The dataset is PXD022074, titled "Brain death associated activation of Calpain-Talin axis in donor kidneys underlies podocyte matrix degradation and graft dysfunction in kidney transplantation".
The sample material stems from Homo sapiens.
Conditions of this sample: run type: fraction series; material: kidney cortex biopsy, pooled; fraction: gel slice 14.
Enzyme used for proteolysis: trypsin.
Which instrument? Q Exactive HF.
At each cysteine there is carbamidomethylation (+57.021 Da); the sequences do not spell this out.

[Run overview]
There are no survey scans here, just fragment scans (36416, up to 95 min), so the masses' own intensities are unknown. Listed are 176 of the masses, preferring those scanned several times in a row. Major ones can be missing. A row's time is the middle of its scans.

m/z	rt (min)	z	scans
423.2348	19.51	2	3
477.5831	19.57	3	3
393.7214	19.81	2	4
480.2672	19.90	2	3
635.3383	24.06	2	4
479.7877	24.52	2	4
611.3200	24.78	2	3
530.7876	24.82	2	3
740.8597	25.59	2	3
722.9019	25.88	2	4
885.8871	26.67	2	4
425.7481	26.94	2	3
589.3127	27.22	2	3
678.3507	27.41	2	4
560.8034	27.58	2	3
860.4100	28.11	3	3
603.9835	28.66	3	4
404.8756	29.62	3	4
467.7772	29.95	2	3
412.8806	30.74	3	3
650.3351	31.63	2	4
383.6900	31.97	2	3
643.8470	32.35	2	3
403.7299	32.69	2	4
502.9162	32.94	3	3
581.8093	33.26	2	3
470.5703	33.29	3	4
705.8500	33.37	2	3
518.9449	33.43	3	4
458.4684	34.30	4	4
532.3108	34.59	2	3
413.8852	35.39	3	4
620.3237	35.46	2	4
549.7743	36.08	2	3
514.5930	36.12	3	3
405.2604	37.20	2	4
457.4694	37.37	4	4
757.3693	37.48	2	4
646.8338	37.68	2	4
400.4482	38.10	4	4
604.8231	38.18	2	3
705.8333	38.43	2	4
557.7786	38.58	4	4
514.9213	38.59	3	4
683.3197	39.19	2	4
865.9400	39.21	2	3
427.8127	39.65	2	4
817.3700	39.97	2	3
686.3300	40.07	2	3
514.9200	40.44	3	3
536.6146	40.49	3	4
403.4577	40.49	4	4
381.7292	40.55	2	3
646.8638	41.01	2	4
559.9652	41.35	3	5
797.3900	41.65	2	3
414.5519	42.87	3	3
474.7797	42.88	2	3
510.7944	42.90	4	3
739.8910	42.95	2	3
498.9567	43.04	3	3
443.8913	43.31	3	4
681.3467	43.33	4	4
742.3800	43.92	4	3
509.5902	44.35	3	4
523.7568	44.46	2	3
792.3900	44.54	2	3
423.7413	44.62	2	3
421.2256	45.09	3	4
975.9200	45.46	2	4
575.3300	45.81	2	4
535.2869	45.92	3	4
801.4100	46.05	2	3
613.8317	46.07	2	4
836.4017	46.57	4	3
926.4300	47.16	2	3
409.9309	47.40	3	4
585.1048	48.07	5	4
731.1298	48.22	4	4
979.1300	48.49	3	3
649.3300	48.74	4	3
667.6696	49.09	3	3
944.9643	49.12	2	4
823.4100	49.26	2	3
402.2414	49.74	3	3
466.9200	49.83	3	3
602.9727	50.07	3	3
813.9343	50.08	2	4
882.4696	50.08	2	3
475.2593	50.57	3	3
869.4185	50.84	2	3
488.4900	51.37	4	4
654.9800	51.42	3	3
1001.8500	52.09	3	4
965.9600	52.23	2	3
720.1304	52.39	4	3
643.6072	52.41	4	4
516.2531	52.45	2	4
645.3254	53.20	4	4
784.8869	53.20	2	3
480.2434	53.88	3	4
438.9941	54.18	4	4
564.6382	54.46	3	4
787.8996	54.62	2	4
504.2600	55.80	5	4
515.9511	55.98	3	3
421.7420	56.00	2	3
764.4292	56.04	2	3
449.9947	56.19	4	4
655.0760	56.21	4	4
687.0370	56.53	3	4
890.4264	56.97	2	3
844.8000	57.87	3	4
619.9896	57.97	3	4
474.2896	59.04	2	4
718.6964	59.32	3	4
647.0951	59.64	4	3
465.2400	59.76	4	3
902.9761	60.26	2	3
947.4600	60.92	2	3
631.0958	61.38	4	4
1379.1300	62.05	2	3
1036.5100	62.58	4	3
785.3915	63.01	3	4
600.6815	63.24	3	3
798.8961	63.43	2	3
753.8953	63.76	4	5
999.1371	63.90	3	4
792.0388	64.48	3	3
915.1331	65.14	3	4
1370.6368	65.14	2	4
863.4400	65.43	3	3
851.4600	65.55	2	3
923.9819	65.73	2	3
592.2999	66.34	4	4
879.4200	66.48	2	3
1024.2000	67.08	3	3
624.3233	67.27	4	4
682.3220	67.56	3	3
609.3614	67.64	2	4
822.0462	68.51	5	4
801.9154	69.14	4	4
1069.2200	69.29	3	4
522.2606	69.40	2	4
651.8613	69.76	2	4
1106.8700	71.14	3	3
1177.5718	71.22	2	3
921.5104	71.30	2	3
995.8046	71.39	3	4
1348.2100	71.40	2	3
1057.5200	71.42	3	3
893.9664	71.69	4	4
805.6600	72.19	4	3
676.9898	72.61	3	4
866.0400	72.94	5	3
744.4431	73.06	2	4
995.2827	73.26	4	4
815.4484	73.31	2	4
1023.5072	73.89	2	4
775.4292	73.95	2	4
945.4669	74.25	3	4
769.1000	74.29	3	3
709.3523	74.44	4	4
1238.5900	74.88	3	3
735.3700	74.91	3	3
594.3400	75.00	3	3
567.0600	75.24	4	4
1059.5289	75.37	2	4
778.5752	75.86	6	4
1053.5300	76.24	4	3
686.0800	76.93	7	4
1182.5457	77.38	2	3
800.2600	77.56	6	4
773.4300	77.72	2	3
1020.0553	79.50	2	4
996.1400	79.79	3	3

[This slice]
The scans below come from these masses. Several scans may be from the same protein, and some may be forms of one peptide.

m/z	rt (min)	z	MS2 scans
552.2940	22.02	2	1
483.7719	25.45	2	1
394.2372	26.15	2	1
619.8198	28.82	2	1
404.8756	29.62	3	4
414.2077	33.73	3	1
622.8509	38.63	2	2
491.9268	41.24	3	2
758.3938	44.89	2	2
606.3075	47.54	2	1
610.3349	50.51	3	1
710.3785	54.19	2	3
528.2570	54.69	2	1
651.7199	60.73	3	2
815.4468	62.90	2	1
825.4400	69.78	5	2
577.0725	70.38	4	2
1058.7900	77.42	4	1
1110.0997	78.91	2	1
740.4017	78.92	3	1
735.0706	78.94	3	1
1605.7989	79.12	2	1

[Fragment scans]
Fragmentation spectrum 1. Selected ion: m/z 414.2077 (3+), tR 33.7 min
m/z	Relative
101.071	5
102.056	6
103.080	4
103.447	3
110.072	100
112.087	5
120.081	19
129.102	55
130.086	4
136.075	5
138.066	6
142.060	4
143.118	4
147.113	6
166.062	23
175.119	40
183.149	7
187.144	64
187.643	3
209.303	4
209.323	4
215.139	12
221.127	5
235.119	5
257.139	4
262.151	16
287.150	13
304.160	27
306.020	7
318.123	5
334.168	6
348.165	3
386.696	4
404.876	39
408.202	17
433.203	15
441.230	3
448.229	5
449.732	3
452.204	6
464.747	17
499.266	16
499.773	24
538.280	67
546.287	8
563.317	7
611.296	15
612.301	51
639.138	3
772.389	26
Assignment: (fo)-HFRPELEER
Match confidence: 0.80
Protein: NADH dehydrogenase [ubiquinone] flavoprotein 1, mitochondrial (NDUFV1, P49821), if the peptide is right
Peak labels: 102.06 imm. E, 110.07 imm. H, 112.09 imm. R-NH3, 120.08 imm. F, 138.07 a(1), 166.06 b(1), 175.12 y(1), 235.12 b(3)++, 304.16 y(2), 348.17 b(5)++, 386.70 y(6)++, 408.20 p-H2O+++, 433.20 y(3), 441.23 a(3), 452.20 b(3)-NH3, 464.75 y(7)++, 538.28 y(8)++, 546.29 y(4), 772.39 y(6)

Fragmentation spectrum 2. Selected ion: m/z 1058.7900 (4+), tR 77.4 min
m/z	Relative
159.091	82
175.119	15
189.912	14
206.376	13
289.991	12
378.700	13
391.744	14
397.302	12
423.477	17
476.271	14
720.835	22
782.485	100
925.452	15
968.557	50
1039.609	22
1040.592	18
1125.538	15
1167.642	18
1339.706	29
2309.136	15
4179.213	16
Assignment: GDARPAEIDSLWEISKQIEGHTICALGDGAAWPVQGLIR with an M+2 precursor
Match confidence: 0.55
Not ruled out: GDARPAEIDSLWEISKQ(deam)IEGHTICALGDGAAWPVQGLIR with an M+1 precursor (prob. 0.05)
Protein: NADH dehydrogenase [ubiquinone] flavoprotein 1, mitochondrial (NDUFV1, P49821), if the peptide is right
Peak labels (top candidate): 159.09 imm. W, 175.12 y(1), 391.74 y(7)++, 476.27 y(8)-NH3++, 720.84 b(13)++, 782.49 y(7), 925.45 b(9), 968.56 y(8), 1039.61 y(9), 1125.54 b(11), 1167.64 y(11), 1339.71 y(13)

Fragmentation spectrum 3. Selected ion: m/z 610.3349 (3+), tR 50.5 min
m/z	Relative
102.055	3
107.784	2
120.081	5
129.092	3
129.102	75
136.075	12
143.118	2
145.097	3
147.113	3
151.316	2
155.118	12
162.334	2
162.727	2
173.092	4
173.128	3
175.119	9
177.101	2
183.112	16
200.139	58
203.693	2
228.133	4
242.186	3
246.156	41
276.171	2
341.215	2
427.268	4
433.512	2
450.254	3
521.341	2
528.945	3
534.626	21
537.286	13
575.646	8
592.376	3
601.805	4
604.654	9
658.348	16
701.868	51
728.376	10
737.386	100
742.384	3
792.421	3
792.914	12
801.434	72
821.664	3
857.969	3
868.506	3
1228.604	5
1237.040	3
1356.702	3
Assignment: NLKASLENSLREVEAR
Match confidence: 0.99
Protein: Keratin, type I cytoskeletal 18 (KRT18, P05783) (or a close relative)
Peak labels: 102.06 imm. E, 175.12 y(1), 200.14 a(2), 228.13 b(2), 242.19 int(LK), 246.16 y(2), 427.27 b(4), 534.63 y(14)+++, 537.29 y(9)++, 601.81 y(10)++, 604.65 p-NH3+++, 658.35 y(11)++, 701.87 y(12)++, 728.38 y(13)-H2O++, 737.39 y(13)++, 742.38 y(6)-NH3, 792.42 b(14)++, 792.91 y(14)-NH3++, 801.43 y(14)++, 857.97 y(15)++

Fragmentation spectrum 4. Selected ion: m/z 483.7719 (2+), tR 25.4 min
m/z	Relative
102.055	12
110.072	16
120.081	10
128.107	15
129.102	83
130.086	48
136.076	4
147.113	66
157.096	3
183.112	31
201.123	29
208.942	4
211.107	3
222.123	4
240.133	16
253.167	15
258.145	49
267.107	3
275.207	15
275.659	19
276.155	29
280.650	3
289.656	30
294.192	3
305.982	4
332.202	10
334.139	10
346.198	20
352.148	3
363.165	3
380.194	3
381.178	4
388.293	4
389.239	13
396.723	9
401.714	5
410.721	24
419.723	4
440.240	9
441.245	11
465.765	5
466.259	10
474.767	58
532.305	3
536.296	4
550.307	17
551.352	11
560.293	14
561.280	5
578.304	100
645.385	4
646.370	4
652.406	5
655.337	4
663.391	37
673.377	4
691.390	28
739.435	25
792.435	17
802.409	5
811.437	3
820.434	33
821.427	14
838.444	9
Assignment: (ac)-IREHLEK
Match confidence: 0.80
Protein: Keratin, type I cytoskeletal 18 (KRT18, P05783) (or a close relative), if the peptide is right
Peak labels: 102.06 imm. E, 110.07 imm. H, 128.11 a(1), 129.10 y(1)-H2O, 130.09 y(1)-NH3, 147.11 y(1), 258.15 y(2)-H2O, 267.11 int(EH), 276.16 y(2), 280.65 b(4)-H2O++, 289.66 b(4)++, 294.19 b(2)-H2O, 346.20 b(5)++, 380.19 int(EHL), 389.24 y(3), 401.71 b(6)-H2O++, 410.72 b(6)++, 441.25 b(3), 474.77 p-H2O++, 536.30 int(REHL), 550.31 a(4), 560.29 b(4)-H2O, 561.28 b(4)-NH3, 578.30 b(4), 655.34 y(5), 663.39 a(5), 673.38 b(5)-H2O, 691.39 b(5), 792.44 a(6), 811.44 y(6), 820.43 b(6)

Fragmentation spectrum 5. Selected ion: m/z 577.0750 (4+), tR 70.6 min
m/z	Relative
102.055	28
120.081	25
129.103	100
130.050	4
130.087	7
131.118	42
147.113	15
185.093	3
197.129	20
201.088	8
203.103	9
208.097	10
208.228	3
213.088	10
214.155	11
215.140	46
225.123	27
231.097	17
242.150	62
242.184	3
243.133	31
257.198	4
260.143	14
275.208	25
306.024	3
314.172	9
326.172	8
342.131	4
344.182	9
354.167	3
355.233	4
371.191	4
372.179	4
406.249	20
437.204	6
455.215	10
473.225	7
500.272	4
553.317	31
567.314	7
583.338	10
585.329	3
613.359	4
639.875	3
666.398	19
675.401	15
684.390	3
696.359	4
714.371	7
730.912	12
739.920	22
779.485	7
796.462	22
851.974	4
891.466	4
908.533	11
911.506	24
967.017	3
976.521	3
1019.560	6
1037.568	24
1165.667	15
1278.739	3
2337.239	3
Assignment: LQLETEIEALKEELLFMKK
Match confidence: 0.99
Protein: Keratin, type I cytoskeletal 18 (KRT18, P05783) (or a close relative)
Peak labels: 102.06 imm. E, 120.08 imm. F, 129.10 y(1)-H2O, 130.09 y(1)-NH3, 147.11 y(1), 201.09 int(EA), 203.10 int(ET-CO), 213.09 int(ET-H2O), 214.16 a(2), 215.14 int(LE-CO), 225.12 b(2)-NH3, 231.10 int(ET), 242.15 b(2), 243.13 int(LE), 257.20 y(2)-H2O, 260.14 int(MK), 275.21 y(2), 314.17 int(IEA), 326.17 int(LET-H2O), 344.18 int(LET), 354.17 int(EIE-H2O), 355.23 b(3), 371.19 int(QLE), 372.18 int(EIE), 406.25 y(3), 473.23 int(LETE), 500.27 int(LKEE), 553.32 y(4), 567.31 b(5)-H2O, 583.34 y(9)++, 585.33 b(5), 639.88 y(10)++, 666.40 y(5), 675.40 y(11)++, 696.36 b(6)-H2O, 714.37 b(6), 730.91 y(12)-H2O++, 739.92 y(12)++, 779.49 y(6), 796.46 y(13)++, 851.97 y(14)-H2O++, 908.53 y(7), 911.51 y(15)++, 967.02 y(16)-H2O++, 1019.56 y(8)-H2O, 1037.57 y(8), 1165.67 y(9), 1278.74 y(10)

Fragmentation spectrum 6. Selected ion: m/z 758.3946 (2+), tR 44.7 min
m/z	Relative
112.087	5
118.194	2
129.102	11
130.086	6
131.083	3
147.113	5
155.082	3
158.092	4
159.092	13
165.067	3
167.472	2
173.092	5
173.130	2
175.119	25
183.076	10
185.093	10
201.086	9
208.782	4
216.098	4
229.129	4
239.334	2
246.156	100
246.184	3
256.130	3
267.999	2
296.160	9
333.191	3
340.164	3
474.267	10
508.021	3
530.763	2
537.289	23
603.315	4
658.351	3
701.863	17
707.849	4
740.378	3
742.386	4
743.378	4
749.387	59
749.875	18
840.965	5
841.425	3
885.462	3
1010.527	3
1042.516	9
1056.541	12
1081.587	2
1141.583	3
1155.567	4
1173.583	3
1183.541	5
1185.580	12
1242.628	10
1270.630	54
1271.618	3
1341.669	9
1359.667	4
Compared with scan 3, the neutral mass is about 313.21 Da lighter. The peaks in common include scan 3's y(1), y(2), y(9)++, y(11)++ and y(12)++.
Assignment: (ac)-ASLENSLREVEAR
Match confidence: 0.85
Protein: Keratin, type I cytoskeletal 18 (KRT18, P05783) (or a close relative)
Peak labels: 112.09 imm. R-NH3, 158.09 y(1)-NH3, 173.09 a(2), 175.12 y(1), 183.08 b(2)-H2O, 201.09 b(2), 229.13 y(2)-NH3, 246.16 y(2), 296.16 b(3)-H2O, 474.27 y(4), 537.29 y(9)++, 603.32 y(5), 658.35 y(11)++, 701.86 y(12)++, 742.39 y(6)-NH3, 749.39 p-H2O++, 749.88 p-NH3++, 1042.52 b(9), 1056.54 y(9)-NH3, 1141.58 b(10), 1185.58 y(10)-NH3, 1242.63 a(11), 1270.63 b(11), 1341.67 b(12)

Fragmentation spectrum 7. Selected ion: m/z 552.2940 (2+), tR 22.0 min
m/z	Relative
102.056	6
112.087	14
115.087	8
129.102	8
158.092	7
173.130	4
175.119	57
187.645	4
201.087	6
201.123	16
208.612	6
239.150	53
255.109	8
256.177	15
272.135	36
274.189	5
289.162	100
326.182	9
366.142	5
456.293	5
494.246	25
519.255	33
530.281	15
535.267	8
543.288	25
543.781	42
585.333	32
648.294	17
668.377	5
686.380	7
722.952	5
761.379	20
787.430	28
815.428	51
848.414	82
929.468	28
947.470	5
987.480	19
Assignment: VRSLETENR
Match confidence: 0.99
Protein: Keratin, type I cytoskeletal 18 (KRT18, P05783) (or a close relative)
Peak labels: 102.06 imm. E, 112.09 imm. R-NH3, 158.09 y(1)-NH3, 173.13 int(SL-CO), 175.12 y(1), 201.12 int(SL), 239.15 b(2)-NH3, 256.18 b(2), 272.14 y(2)-NH3, 289.16 y(2), 326.18 b(3)-NH3, 456.29 b(4), 494.25 y(8)-NH3++, 519.26 y(4), 543.29 p-H2O++, 543.78 p-NH3++, 585.33 b(5), 648.29 y(5), 668.38 b(6)-H2O, 686.38 b(6), 761.38 y(6), 787.43 a(7), 815.43 b(7), 848.41 y(7), 929.47 b(8), 987.48 y(8)-NH3

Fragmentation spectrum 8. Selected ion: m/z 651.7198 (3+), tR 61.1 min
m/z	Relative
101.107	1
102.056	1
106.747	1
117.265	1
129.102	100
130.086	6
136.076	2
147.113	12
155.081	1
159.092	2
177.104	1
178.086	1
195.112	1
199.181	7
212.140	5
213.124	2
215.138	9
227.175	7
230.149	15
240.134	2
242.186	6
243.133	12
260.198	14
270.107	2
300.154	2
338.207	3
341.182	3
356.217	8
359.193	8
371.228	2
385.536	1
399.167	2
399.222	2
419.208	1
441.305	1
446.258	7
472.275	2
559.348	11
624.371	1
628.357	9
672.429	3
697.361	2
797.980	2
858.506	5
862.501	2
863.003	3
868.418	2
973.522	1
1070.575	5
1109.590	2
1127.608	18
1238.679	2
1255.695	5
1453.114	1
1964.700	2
Assignment: TKEILLKGPDWILGEIK
Match confidence: 0.99
Protein: NADH dehydrogenase [ubiquinone] flavoprotein 1, mitochondrial (NDUFV1, P49821)
Peak labels: 101.11 imm. K, 102.06 imm. E, 129.10 y(1)-H2O, 130.09 y(1)-NH3, 147.11 y(1), 155.08 int(GP), 159.09 imm. W, 199.18 int(IL-CO), 212.14 b(2)-H2O, 213.12 b(2)-NH3, 215.14 int(EI-CO), 227.18 int(IL), 230.15 b(2), 242.19 y(2)-H2O, 243.13 int(EI), 260.20 y(2), 270.11 int(GPD), 300.15 int(LGE), 338.21 int(EIL-H2O), 341.18 b(3)-H2O, 356.22 int(EIL), 359.19 b(3), 371.23 y(3)-H2O, 399.17 int(PDW), 446.26 y(4), 472.28 b(4), 559.35 y(5), 628.36 y(11)++, 672.43 y(6), 797.98 y(14)++, 858.51 y(7), 862.50 y(15)++, 863.00 y(15)++ M+1, 973.52 y(8), 1070.58 y(9), 1109.59 y(10)-H2O, 1127.61 y(10), 1238.68 y(11)-NH3, 1255.70 y(11)

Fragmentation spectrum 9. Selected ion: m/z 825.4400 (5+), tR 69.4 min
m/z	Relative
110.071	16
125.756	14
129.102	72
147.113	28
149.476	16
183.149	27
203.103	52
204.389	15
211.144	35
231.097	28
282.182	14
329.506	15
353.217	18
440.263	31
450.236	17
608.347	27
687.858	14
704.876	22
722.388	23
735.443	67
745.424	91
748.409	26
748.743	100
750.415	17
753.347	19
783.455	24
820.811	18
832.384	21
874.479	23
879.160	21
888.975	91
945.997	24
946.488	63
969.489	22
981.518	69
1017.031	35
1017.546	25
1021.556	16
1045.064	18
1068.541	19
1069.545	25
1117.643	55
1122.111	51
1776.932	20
Assignment: unidentified

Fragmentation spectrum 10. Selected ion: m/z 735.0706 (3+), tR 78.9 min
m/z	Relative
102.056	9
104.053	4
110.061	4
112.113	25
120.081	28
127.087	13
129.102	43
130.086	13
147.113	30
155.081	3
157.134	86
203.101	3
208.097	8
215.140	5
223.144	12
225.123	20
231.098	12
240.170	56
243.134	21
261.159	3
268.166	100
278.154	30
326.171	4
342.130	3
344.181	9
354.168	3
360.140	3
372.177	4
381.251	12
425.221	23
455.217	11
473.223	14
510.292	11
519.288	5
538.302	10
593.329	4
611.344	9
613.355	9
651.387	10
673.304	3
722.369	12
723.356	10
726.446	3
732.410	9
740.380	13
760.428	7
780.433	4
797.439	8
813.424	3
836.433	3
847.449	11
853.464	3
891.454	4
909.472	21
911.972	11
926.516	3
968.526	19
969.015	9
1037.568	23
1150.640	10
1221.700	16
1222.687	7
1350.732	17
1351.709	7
Assignment: (+26)-LQLETEIEALKEELLFMK
Match confidence: 0.90
Protein: Keratin, type I cytoskeletal 18 (KRT18, P05783) (or a close relative)
Peak labels: 102.06 imm. E, 104.05 imm. M, 112.11 a(1), 120.08 imm. F, 129.10 y(1)-H2O, 130.09 y(1)-NH3, 147.11 y(1), 203.10 int(ET-CO), 215.14 int(LE-CO), 225.12 int(LE-H2O), 231.10 int(ET), 240.17 a(2), 243.13 int(LE), 261.16 int(LF), 268.17 b(2), 278.15 y(2), 326.17 int(LET-H2O), 342.13 int(ETE-H2O), 344.18 int(LET), 354.17 int(EIE-H2O), 360.14 int(ETE), 372.18 int(EIE), 381.25 b(3), 425.22 y(3), 473.22 int(LETE), 510.29 b(4), 519.29 y(8)++, 538.30 y(4), 593.33 b(5)-H2O, 611.34 b(5), 651.39 y(5), 722.37 b(6)-H2O, 723.36 b(6)-NH3, 732.41 y(12)++, 740.38 b(6), 780.43 y(6), 836.43 b(7)-NH3, 847.45 y(14)++, 853.46 b(7), 891.45 y(7)-H2O, 909.47 y(7), 911.97 y(15)++, 968.53 y(16)++, 1037.57 y(8), 1150.64 y(9), 1221.70 y(10), 1350.73 y(11)

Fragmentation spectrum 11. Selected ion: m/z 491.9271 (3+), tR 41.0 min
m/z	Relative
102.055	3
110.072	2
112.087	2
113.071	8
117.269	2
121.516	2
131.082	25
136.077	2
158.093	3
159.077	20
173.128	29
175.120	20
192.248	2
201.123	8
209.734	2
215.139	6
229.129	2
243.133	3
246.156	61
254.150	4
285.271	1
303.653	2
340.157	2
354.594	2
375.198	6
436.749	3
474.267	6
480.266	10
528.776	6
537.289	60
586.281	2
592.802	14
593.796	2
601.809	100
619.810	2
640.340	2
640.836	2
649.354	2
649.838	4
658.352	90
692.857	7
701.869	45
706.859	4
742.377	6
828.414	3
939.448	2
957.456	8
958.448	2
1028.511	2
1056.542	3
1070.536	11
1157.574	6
Against scan 6, this peptide measures about 42.02 Da lighter. Shared peaks include scan 6's y(1), y(2), y(4), y(9)++, y(11)++ and y(12)++. Shifted by that mass: scan 6's b(2) to 159.08.
Assignment: ASLENSLREVEAR
Match confidence: 0.99
Protein: Keratin, type I cytoskeletal 18 (KRT18, P05783) (or a close relative)
Peak labels: 102.06 imm. E, 112.09 imm. R-NH3, 131.08 a(2), 158.09 y(1)-NH3, 159.08 b(2), 173.13 int(SL-CO), 175.12 y(1), 201.12 int(SL), 215.14 int(LE-CO), 229.13 y(2)-NH3, 243.13 int(LE), 246.16 y(2), 254.15 b(3)-H2O, 375.20 y(3), 436.75 y(7)++, 474.27 y(4), 480.27 y(8)++, 528.78 y(9)-NH3++, 537.29 y(9)++, 586.28 y(5)-NH3, 592.80 y(10)-H2O++, 601.81 y(10)++, 649.84 y(11)-NH3++, 658.35 y(11)++, 692.86 y(12)-H2O++, 701.87 y(12)++, 742.38 y(6)-NH3, 1056.54 y(9)-NH3

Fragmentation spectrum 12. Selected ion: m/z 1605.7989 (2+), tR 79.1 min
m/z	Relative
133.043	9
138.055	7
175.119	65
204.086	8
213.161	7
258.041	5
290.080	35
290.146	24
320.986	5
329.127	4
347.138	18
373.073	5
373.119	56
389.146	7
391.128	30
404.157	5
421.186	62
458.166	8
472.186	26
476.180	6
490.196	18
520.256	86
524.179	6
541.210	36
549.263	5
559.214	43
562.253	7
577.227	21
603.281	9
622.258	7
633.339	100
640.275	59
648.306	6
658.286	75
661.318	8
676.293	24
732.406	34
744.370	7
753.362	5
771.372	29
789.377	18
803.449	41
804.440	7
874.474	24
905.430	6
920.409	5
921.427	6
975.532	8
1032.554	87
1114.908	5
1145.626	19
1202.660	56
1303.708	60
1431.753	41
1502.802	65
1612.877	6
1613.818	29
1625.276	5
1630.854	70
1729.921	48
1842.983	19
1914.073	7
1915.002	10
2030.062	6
Assignment: SVCETVLMDFDALVQAQTGLGTAAVIVMDR
Match confidence: 0.99
Protein: NADH dehydrogenase [ubiquinone] flavoprotein 1, mitochondrial (NDUFV1, P49821)
Peak labels: 133.04 imm. C(cam), 175.12 y(1), 213.16 int(VL), 290.08 int(CE), 290.15 y(2), 329.13 b(3)-H2O, 347.14 b(3), 373.12 int(CET-H2O), 389.15 int(VCE), 391.13 int(CET), 404.16 y(3)-NH3, 421.19 y(3), 458.17 b(4)-H2O, 476.18 b(4), 490.20 int(VCET), 520.26 y(4), 559.21 b(5)-H2O, 577.23 b(5), 633.34 y(5), 648.31 a(6), 658.29 b(6)-H2O, 676.29 b(6), 732.41 y(6), 771.37 b(7)-H2O, 789.38 b(7), 803.45 y(7), 874.47 y(8), 920.41 b(8), 975.53 y(9), 1032.55 y(10), 1145.63 y(11), 1202.66 y(12), 1303.71 y(13), 1431.75 y(14), 1502.80 y(15), 1612.88 y(16)-H2O, 1613.82 y(16)-NH3, 1630.85 y(16), 1729.92 y(17), 1842.98 y(18), 1914.07 y(19)

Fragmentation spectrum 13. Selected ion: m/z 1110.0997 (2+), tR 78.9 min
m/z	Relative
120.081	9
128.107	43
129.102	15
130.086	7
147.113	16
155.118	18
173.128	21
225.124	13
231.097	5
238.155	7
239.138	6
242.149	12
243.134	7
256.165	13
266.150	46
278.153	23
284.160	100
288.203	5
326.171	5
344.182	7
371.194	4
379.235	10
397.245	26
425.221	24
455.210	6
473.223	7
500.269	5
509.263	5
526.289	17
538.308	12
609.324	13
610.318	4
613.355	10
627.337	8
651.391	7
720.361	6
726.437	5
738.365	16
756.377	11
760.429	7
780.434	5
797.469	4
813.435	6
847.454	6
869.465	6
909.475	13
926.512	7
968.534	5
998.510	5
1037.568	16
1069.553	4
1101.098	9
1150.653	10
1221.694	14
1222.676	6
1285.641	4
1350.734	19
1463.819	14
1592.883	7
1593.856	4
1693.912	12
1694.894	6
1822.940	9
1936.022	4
Relative to scan 10, the neutral mass is about 15.99 Da heavier. Shared peaks include scan 10's y(6), y(7), y(8), y(9), y(10), y(11), y(14)++ and y(16)++. Shifted by that mass: scan 10's b(2) to 284.16, b(3) to 397.25, b(4) to 526.29, b(5) to 627.34, b(6) to 756.38.
Assignment: (ac)-LQLETEIEALKEELLFMK
Match confidence: 0.80
Protein: Keratin, type I cytoskeletal 18 (KRT18, P05783) (or a close relative), if the peptide is right
Peak labels: 120.08 imm. F, 128.11 a(1), 129.10 y(1)-H2O, 130.09 y(1)-NH3, 147.11 y(1), 225.12 int(LE-H2O), 231.10 int(ET), 242.15 int(QL), 243.13 int(LE), 256.17 a(2), 266.15 b(2)-H2O, 278.15 y(2), 284.16 b(2), 326.17 int(LET-H2O), 344.18 int(LET), 371.19 int(QLE), 379.24 b(3)-H2O, 397.25 b(3), 425.22 y(3), 473.22 int(LETE), 500.27 int(LKEE), 509.26 b(4)-NH3, 526.29 b(4), 538.31 y(4), 609.32 b(5)-H2O, 627.34 b(5), 651.39 y(5), 738.37 b(6)-H2O, 756.38 b(6), 780.43 y(6), 847.45 y(14)++, 869.47 b(7), 909.48 y(7), 968.53 y(16)++, 998.51 b(8), 1037.57 y(8), 1069.55 b(9), 1101.10 p-H2O++, 1150.65 y(9), 1221.69 y(10), 1350.73 y(11), 1463.82 y(12), 1693.91 y(14), 1822.94 y(15), 1936.02 y(16)

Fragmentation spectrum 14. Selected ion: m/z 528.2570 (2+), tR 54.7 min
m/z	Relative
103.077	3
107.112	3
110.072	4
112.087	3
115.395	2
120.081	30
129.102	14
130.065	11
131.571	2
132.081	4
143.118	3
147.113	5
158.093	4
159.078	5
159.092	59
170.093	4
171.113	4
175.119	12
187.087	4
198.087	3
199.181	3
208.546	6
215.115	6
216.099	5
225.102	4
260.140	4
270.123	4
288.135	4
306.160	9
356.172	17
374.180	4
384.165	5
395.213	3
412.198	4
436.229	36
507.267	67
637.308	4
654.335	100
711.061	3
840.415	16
Assignment: GGTWFAGFGR
Match confidence: 0.99
Protein: NADH dehydrogenase [ubiquinone] flavoprotein 1, mitochondrial (NDUFV1, P49821)
Peak labels: 112.09 imm. R-NH3, 120.08 imm. F, 158.09 y(1)-NH3, 159.08 int(GT), 159.09 imm. W, 175.12 y(1), 198.09 b(3)-H2O, 215.12 y(2)-NH3, 216.10 b(3), 260.14 int(TW-CO), 270.12 int(TW-H2O), 288.14 int(TW), 384.17 b(4)-H2O, 412.20 y(7)-NH3++, 436.23 y(4), 507.27 y(5), 637.31 y(6)-NH3, 654.34 y(6), 840.42 y(7)

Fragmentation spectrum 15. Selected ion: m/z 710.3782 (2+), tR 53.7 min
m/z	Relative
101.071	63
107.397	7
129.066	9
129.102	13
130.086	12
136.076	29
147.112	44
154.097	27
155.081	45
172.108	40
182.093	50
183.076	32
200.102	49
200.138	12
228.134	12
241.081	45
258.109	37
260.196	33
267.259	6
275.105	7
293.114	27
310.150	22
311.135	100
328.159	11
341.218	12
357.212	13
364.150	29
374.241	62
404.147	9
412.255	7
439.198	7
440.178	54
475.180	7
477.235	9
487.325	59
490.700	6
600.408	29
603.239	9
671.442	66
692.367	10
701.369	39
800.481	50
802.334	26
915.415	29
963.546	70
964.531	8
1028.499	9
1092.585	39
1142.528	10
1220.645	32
Assignment: QAQEYEALLNIK
Match confidence: 0.99
Protein: Keratin, type I cytoskeletal 18 (KRT18, P05783) (or a close relative)
Peak labels: 101.07 a(1), 129.10 y(1)-H2O, 130.09 y(1)-NH3, 136.08 imm. Y, 147.11 y(1), 172.11 a(2), 182.09 b(2)-H2O, 183.08 b(2)-NH3, 200.10 b(2), 200.14 int(LN-CO), 228.13 int(LN), 258.11 int(QE), 260.20 y(2), 293.11 int(EY), 310.15 b(3)-H2O, 311.14 b(3)-NH3, 328.16 b(3), 341.22 int(LLN), 357.21 y(3)-NH3, 364.15 int(YEA), 374.24 y(3), 412.26 int(ALLN), 439.20 b(4)-H2O, 440.18 b(4)-NH3, 477.24 int(YEAL), 487.33 y(4), 600.41 y(5), 603.24 b(5)-NH3, 671.44 y(6), 701.37 p-H2O++, 800.48 y(7), 802.33 b(7)-H2O, 915.42 b(8)-H2O, 963.55 y(8), 1028.50 b(9)-H2O, 1092.59 y(9), 1142.53 b(10)-H2O, 1220.65 y(10)

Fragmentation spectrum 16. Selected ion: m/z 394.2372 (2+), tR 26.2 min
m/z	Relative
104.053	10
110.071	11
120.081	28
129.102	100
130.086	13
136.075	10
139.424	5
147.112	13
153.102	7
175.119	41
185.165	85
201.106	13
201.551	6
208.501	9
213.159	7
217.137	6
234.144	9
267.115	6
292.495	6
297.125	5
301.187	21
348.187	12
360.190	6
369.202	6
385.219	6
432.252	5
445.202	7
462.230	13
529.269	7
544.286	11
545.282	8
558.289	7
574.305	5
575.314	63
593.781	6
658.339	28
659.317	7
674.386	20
Assignment: LVLNNSK
Match confidence: 0.99
Protein: Tubulin-specific chaperone cofactor E-like protein (TBCEL, Q5QJ74)
Peak labels: 129.10 y(1)-H2O, 130.09 y(1)-NH3, 147.11 y(1), 185.17 a(2), 213.16 b(2), 234.14 y(2), 348.19 y(3), 445.20 y(4)-NH3, 462.23 y(4), 558.29 y(5)-NH3, 575.31 y(5), 674.39 y(6)

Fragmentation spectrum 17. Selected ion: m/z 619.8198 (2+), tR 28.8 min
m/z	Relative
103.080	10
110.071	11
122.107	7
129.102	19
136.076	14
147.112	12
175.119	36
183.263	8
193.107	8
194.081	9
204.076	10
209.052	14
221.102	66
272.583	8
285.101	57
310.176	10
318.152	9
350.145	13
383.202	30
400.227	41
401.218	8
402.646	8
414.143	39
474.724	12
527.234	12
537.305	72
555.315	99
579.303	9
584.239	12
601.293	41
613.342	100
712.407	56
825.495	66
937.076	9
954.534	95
Assignment: M(ox)HELVGGVPQR
Match confidence: 0.99
Protein: Protein FAM151A (FAM151A, Q8WW52)
Peak labels: 110.07 imm. H, 175.12 y(1), 221.10 b(2)-CH4SO, 285.10 b(2), 350.15 b(3)-CH4SO, 383.20 y(3)-NH3, 400.23 y(3), 414.14 b(3), 527.23 b(4), 537.31 y(10)-H2O++, 613.34 y(6), 712.41 y(7), 825.50 y(8), 954.53 y(9)

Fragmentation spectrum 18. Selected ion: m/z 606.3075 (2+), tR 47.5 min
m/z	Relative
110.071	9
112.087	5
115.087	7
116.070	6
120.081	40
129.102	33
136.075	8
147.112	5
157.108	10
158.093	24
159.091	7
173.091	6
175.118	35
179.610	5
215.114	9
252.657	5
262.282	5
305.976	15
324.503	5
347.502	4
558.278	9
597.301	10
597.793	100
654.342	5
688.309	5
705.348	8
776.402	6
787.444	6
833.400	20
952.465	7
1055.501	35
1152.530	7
Assignment: RGGTWFAGFGR
Match confidence: 0.99
Protein: NADH dehydrogenase [ubiquinone] flavoprotein 1, mitochondrial (NDUFV1, P49821)
Peak labels: 112.09 imm. R-NH3, 120.08 imm. F, 157.11 y(1)-H2O, 158.09 y(1)-NH3, 159.09 imm. W, 175.12 y(1), 215.11 y(2)-NH3, 558.28 b(5), 597.30 p-H2O++, 597.79 p-NH3++, 654.34 y(6), 688.31 b(6)-NH3, 705.35 b(6), 833.40 b(8), 1055.50 y(10)

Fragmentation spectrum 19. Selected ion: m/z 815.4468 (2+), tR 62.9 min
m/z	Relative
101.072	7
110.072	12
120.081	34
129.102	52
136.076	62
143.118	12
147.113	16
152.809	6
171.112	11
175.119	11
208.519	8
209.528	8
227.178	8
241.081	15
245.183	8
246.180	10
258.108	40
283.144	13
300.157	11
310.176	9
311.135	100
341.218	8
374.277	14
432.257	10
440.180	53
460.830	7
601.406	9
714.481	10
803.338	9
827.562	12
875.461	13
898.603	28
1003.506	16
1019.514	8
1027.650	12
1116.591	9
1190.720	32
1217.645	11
Assignment: (pyro)-QAQEYEALLNIKVK
Match confidence: 0.99
Protein: Keratin, type I cytoskeletal 18 (KRT18, P05783) (or a close relative)
Peak labels: 101.07 imm. Q, 129.10 y(1)-H2O, 136.08 imm. Y, 147.11 y(1), 246.18 y(2), 258.11 int(QE), 283.14 a(3), 311.14 b(3), 341.22 int(LLN), 374.28 y(3), 440.18 b(4), 601.41 y(5), 714.48 y(6), 827.56 y(7), 898.60 y(8), 1027.65 y(9), 1190.72 y(10)

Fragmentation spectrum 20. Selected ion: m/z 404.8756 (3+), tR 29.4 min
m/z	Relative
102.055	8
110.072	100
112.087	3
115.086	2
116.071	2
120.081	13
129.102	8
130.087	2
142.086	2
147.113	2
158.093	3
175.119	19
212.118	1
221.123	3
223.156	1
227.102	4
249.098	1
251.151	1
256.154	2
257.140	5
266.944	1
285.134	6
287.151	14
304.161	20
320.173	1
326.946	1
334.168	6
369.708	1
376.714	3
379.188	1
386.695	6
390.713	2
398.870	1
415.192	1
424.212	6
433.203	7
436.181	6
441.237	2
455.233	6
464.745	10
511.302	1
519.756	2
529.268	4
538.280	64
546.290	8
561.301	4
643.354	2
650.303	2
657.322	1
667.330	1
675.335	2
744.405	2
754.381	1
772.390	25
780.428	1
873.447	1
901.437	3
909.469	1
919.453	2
Assignment: HFRPELEER
Match confidence: 0.99
Protein: NADH dehydrogenase [ubiquinone] flavoprotein 1, mitochondrial (NDUFV1, P49821)
Peak labels: 102.06 imm. E, 110.07 imm. H, 112.09 imm. R-NH3, 120.08 imm. F, 158.09 y(1)-NH3, 175.12 y(1), 212.12 b(3)-H2O++, 221.12 b(3)++, 227.10 int(PE), 257.14 a(2), 285.13 b(2), 304.16 y(2), 334.17 b(5)++, 386.70 y(6)++, 390.71 b(6)++, 398.87 p-H2O+++, 415.19 y(3)-H2O, 424.21 b(3)-NH3, 433.20 y(3), 441.24 b(3), 455.23 b(7)++, 464.75 y(7)++, 519.76 b(8)++, 529.27 y(4)-NH3, 538.28 b(4), 546.29 y(4), 650.30 b(5)-NH3, 657.32 y(5)-H2O, 667.33 b(5), 675.34 y(5), 754.38 y(6)-H2O, 772.39 y(6), 780.43 b(6), 909.47 b(7)

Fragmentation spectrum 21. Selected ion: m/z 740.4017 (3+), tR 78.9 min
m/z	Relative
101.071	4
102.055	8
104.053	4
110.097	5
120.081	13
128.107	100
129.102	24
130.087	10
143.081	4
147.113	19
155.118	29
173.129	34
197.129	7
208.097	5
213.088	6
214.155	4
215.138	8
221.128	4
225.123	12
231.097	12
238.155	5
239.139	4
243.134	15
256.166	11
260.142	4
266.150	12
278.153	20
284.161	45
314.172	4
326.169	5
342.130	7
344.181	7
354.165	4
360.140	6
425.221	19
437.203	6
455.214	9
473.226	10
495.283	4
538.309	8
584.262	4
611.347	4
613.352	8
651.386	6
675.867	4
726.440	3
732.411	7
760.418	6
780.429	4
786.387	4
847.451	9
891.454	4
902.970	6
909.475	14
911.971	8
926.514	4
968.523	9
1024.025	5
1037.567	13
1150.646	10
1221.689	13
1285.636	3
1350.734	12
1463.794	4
Against scan 10, this peptide measures about 15.99 Da heavier. Shared peaks include that scan's y(8), y(9), y(10), y(11), y(12)++, y(14)++, y(15)++ and y(16)++. Shifted by that mass: that scan's b(2) to 284.16.
Assignment: (ac)-LQLETEIEALKEELLFMK
Match confidence: 0.80
Protein: Keratin, type I cytoskeletal 18 (KRT18, P05783) (or a close relative), if the peptide is right
Peak labels: 101.07 imm. Q, 102.06 imm. E, 104.05 imm. M, 120.08 imm. F, 128.11 a(1), 129.10 y(1)-H2O, 130.09 y(1)-NH3, 147.11 y(1), 213.09 int(ET-H2O), 215.14 int(LE-CO), 225.12 int(LE-H2O), 231.10 int(ET), 243.13 int(LE), 256.17 a(2), 260.14 y(2)-H2O, 266.15 b(2)-H2O, 278.15 y(2), 284.16 b(2), 314.17 int(IEA), 326.17 int(LET-H2O), 342.13 int(ETE-H2O), 344.18 int(LET), 360.14 int(ETE), 425.22 y(3), 473.23 int(LETE), 538.31 y(4), 611.35 y(10)++, 651.39 y(5), 675.87 y(11)++, 732.41 y(12)++, 780.43 y(6), 847.45 y(14)++, 891.45 y(7)-H2O, 902.97 y(15)-H2O++, 909.48 y(7), 911.97 y(15)++, 968.52 y(16)++, 1024.03 y(17)-NH3++, 1037.57 y(8), 1150.65 y(9), 1221.69 y(10), 1350.73 y(11)

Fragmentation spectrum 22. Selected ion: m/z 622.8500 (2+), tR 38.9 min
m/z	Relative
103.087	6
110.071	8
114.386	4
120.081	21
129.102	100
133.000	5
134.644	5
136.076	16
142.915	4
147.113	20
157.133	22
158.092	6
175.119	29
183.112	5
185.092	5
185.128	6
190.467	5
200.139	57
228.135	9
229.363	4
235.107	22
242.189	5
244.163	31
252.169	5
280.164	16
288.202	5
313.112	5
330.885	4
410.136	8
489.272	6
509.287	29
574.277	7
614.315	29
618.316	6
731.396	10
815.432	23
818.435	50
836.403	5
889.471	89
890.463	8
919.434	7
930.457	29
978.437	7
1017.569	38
Relative to scan 3, the neutral mass is about 584.30 Da lighter. Recurring here: that scan's b(2) and y(1). Shifted by that mass, divided by the ion's charge: scan 3's y(14)++ to 509.29 (y(9)++ here).
Assignment: NLKASLENSLR
Match confidence: 0.99
Protein: Keratin, type I cytoskeletal 18 (KRT18, P05783) (or a close relative)
Peak labels: 158.09 y(1)-NH3, 175.12 y(1), 200.14 a(2), 228.14 b(2), 288.20 y(2), 489.27 y(4), 509.29 y(9)++, 618.32 y(5), 731.40 y(6), 818.44 y(7), 889.47 y(8), 1017.57 y(9)

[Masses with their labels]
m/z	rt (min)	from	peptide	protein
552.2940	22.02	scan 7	VRSLETENR	KRT18 (or a close relative)
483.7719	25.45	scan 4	(ac)-IREHLEK (uncertain)	KRT18 (or a close relative), if the peptide is right
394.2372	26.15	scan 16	LVLNNSK	TBCEL
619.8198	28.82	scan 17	M(ox)HELVGGVPQR	FAM151A
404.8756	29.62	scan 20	HFRPELEER	NDUFV1
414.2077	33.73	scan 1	(fo)-HFRPELEER (uncertain)	NDUFV1, if the peptide is right
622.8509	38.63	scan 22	NLKASLENSLR	KRT18 (or a close relative)
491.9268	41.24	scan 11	ASLENSLREVEAR	KRT18 (or a close relative)
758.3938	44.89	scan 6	(ac)-ASLENSLREVEAR	KRT18 (or a close relative)
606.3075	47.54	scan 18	RGGTWFAGFGR	NDUFV1
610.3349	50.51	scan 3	NLKASLENSLREVEAR	KRT18 (or a close relative)
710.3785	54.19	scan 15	QAQEYEALLNIK	KRT18 (or a close relative)
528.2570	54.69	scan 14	GGTWFAGFGR	NDUFV1
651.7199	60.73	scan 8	TKEILLKGPDWILGEIK	NDUFV1
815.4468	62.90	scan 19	(pyro)-QAQEYEALLNIKVK	KRT18 (or a close relative)
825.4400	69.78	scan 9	unknown	-
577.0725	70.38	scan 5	LQLETEIEALKEELLFMKK	KRT18 (or a close relative)
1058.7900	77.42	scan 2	GDARPAEIDSLWEISKQIEGHTICALGDGAAWPVQGLIR with an M+2 precursor (uncertain)	NDUFV1, if the peptide is right
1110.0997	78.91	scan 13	(ac)-LQLETEIEALKEELLFMK (uncertain)	KRT18 (or a close relative), if the peptide is right
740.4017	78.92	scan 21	(ac)-LQLETEIEALKEELLFMK (uncertain)	KRT18 (or a close relative), if the peptide is right
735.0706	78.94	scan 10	(+26)-LQLETEIEALKEELLFMK	KRT18 (or a close relative)
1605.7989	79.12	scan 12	SVCETVLMDFDALVQAQTGLGTAAVIVMDR	NDUFV1

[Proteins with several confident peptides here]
- Scans 3, 5, 6, 7, 10, 11, 15, 19 and 22: 8 peptides of Keratin, type I cytoskeletal 18 (KRT18, P05783). These scans cover residues 98-106, 197-215, 315-330 and 359-372 of its 430 residues. Scans 4, 13 and 21 may belong here too.
- Scans 8, 12, 14, 18 and 20: 5 peptides of NADH dehydrogenase [ubiquinone] flavoprotein 1, mitochondrial (NDUFV1, P49821). These scans cover residues 65-81, 257-267, 330-359 and 441-449 of its 464 residues. Scans 1 and 2 may belong here too.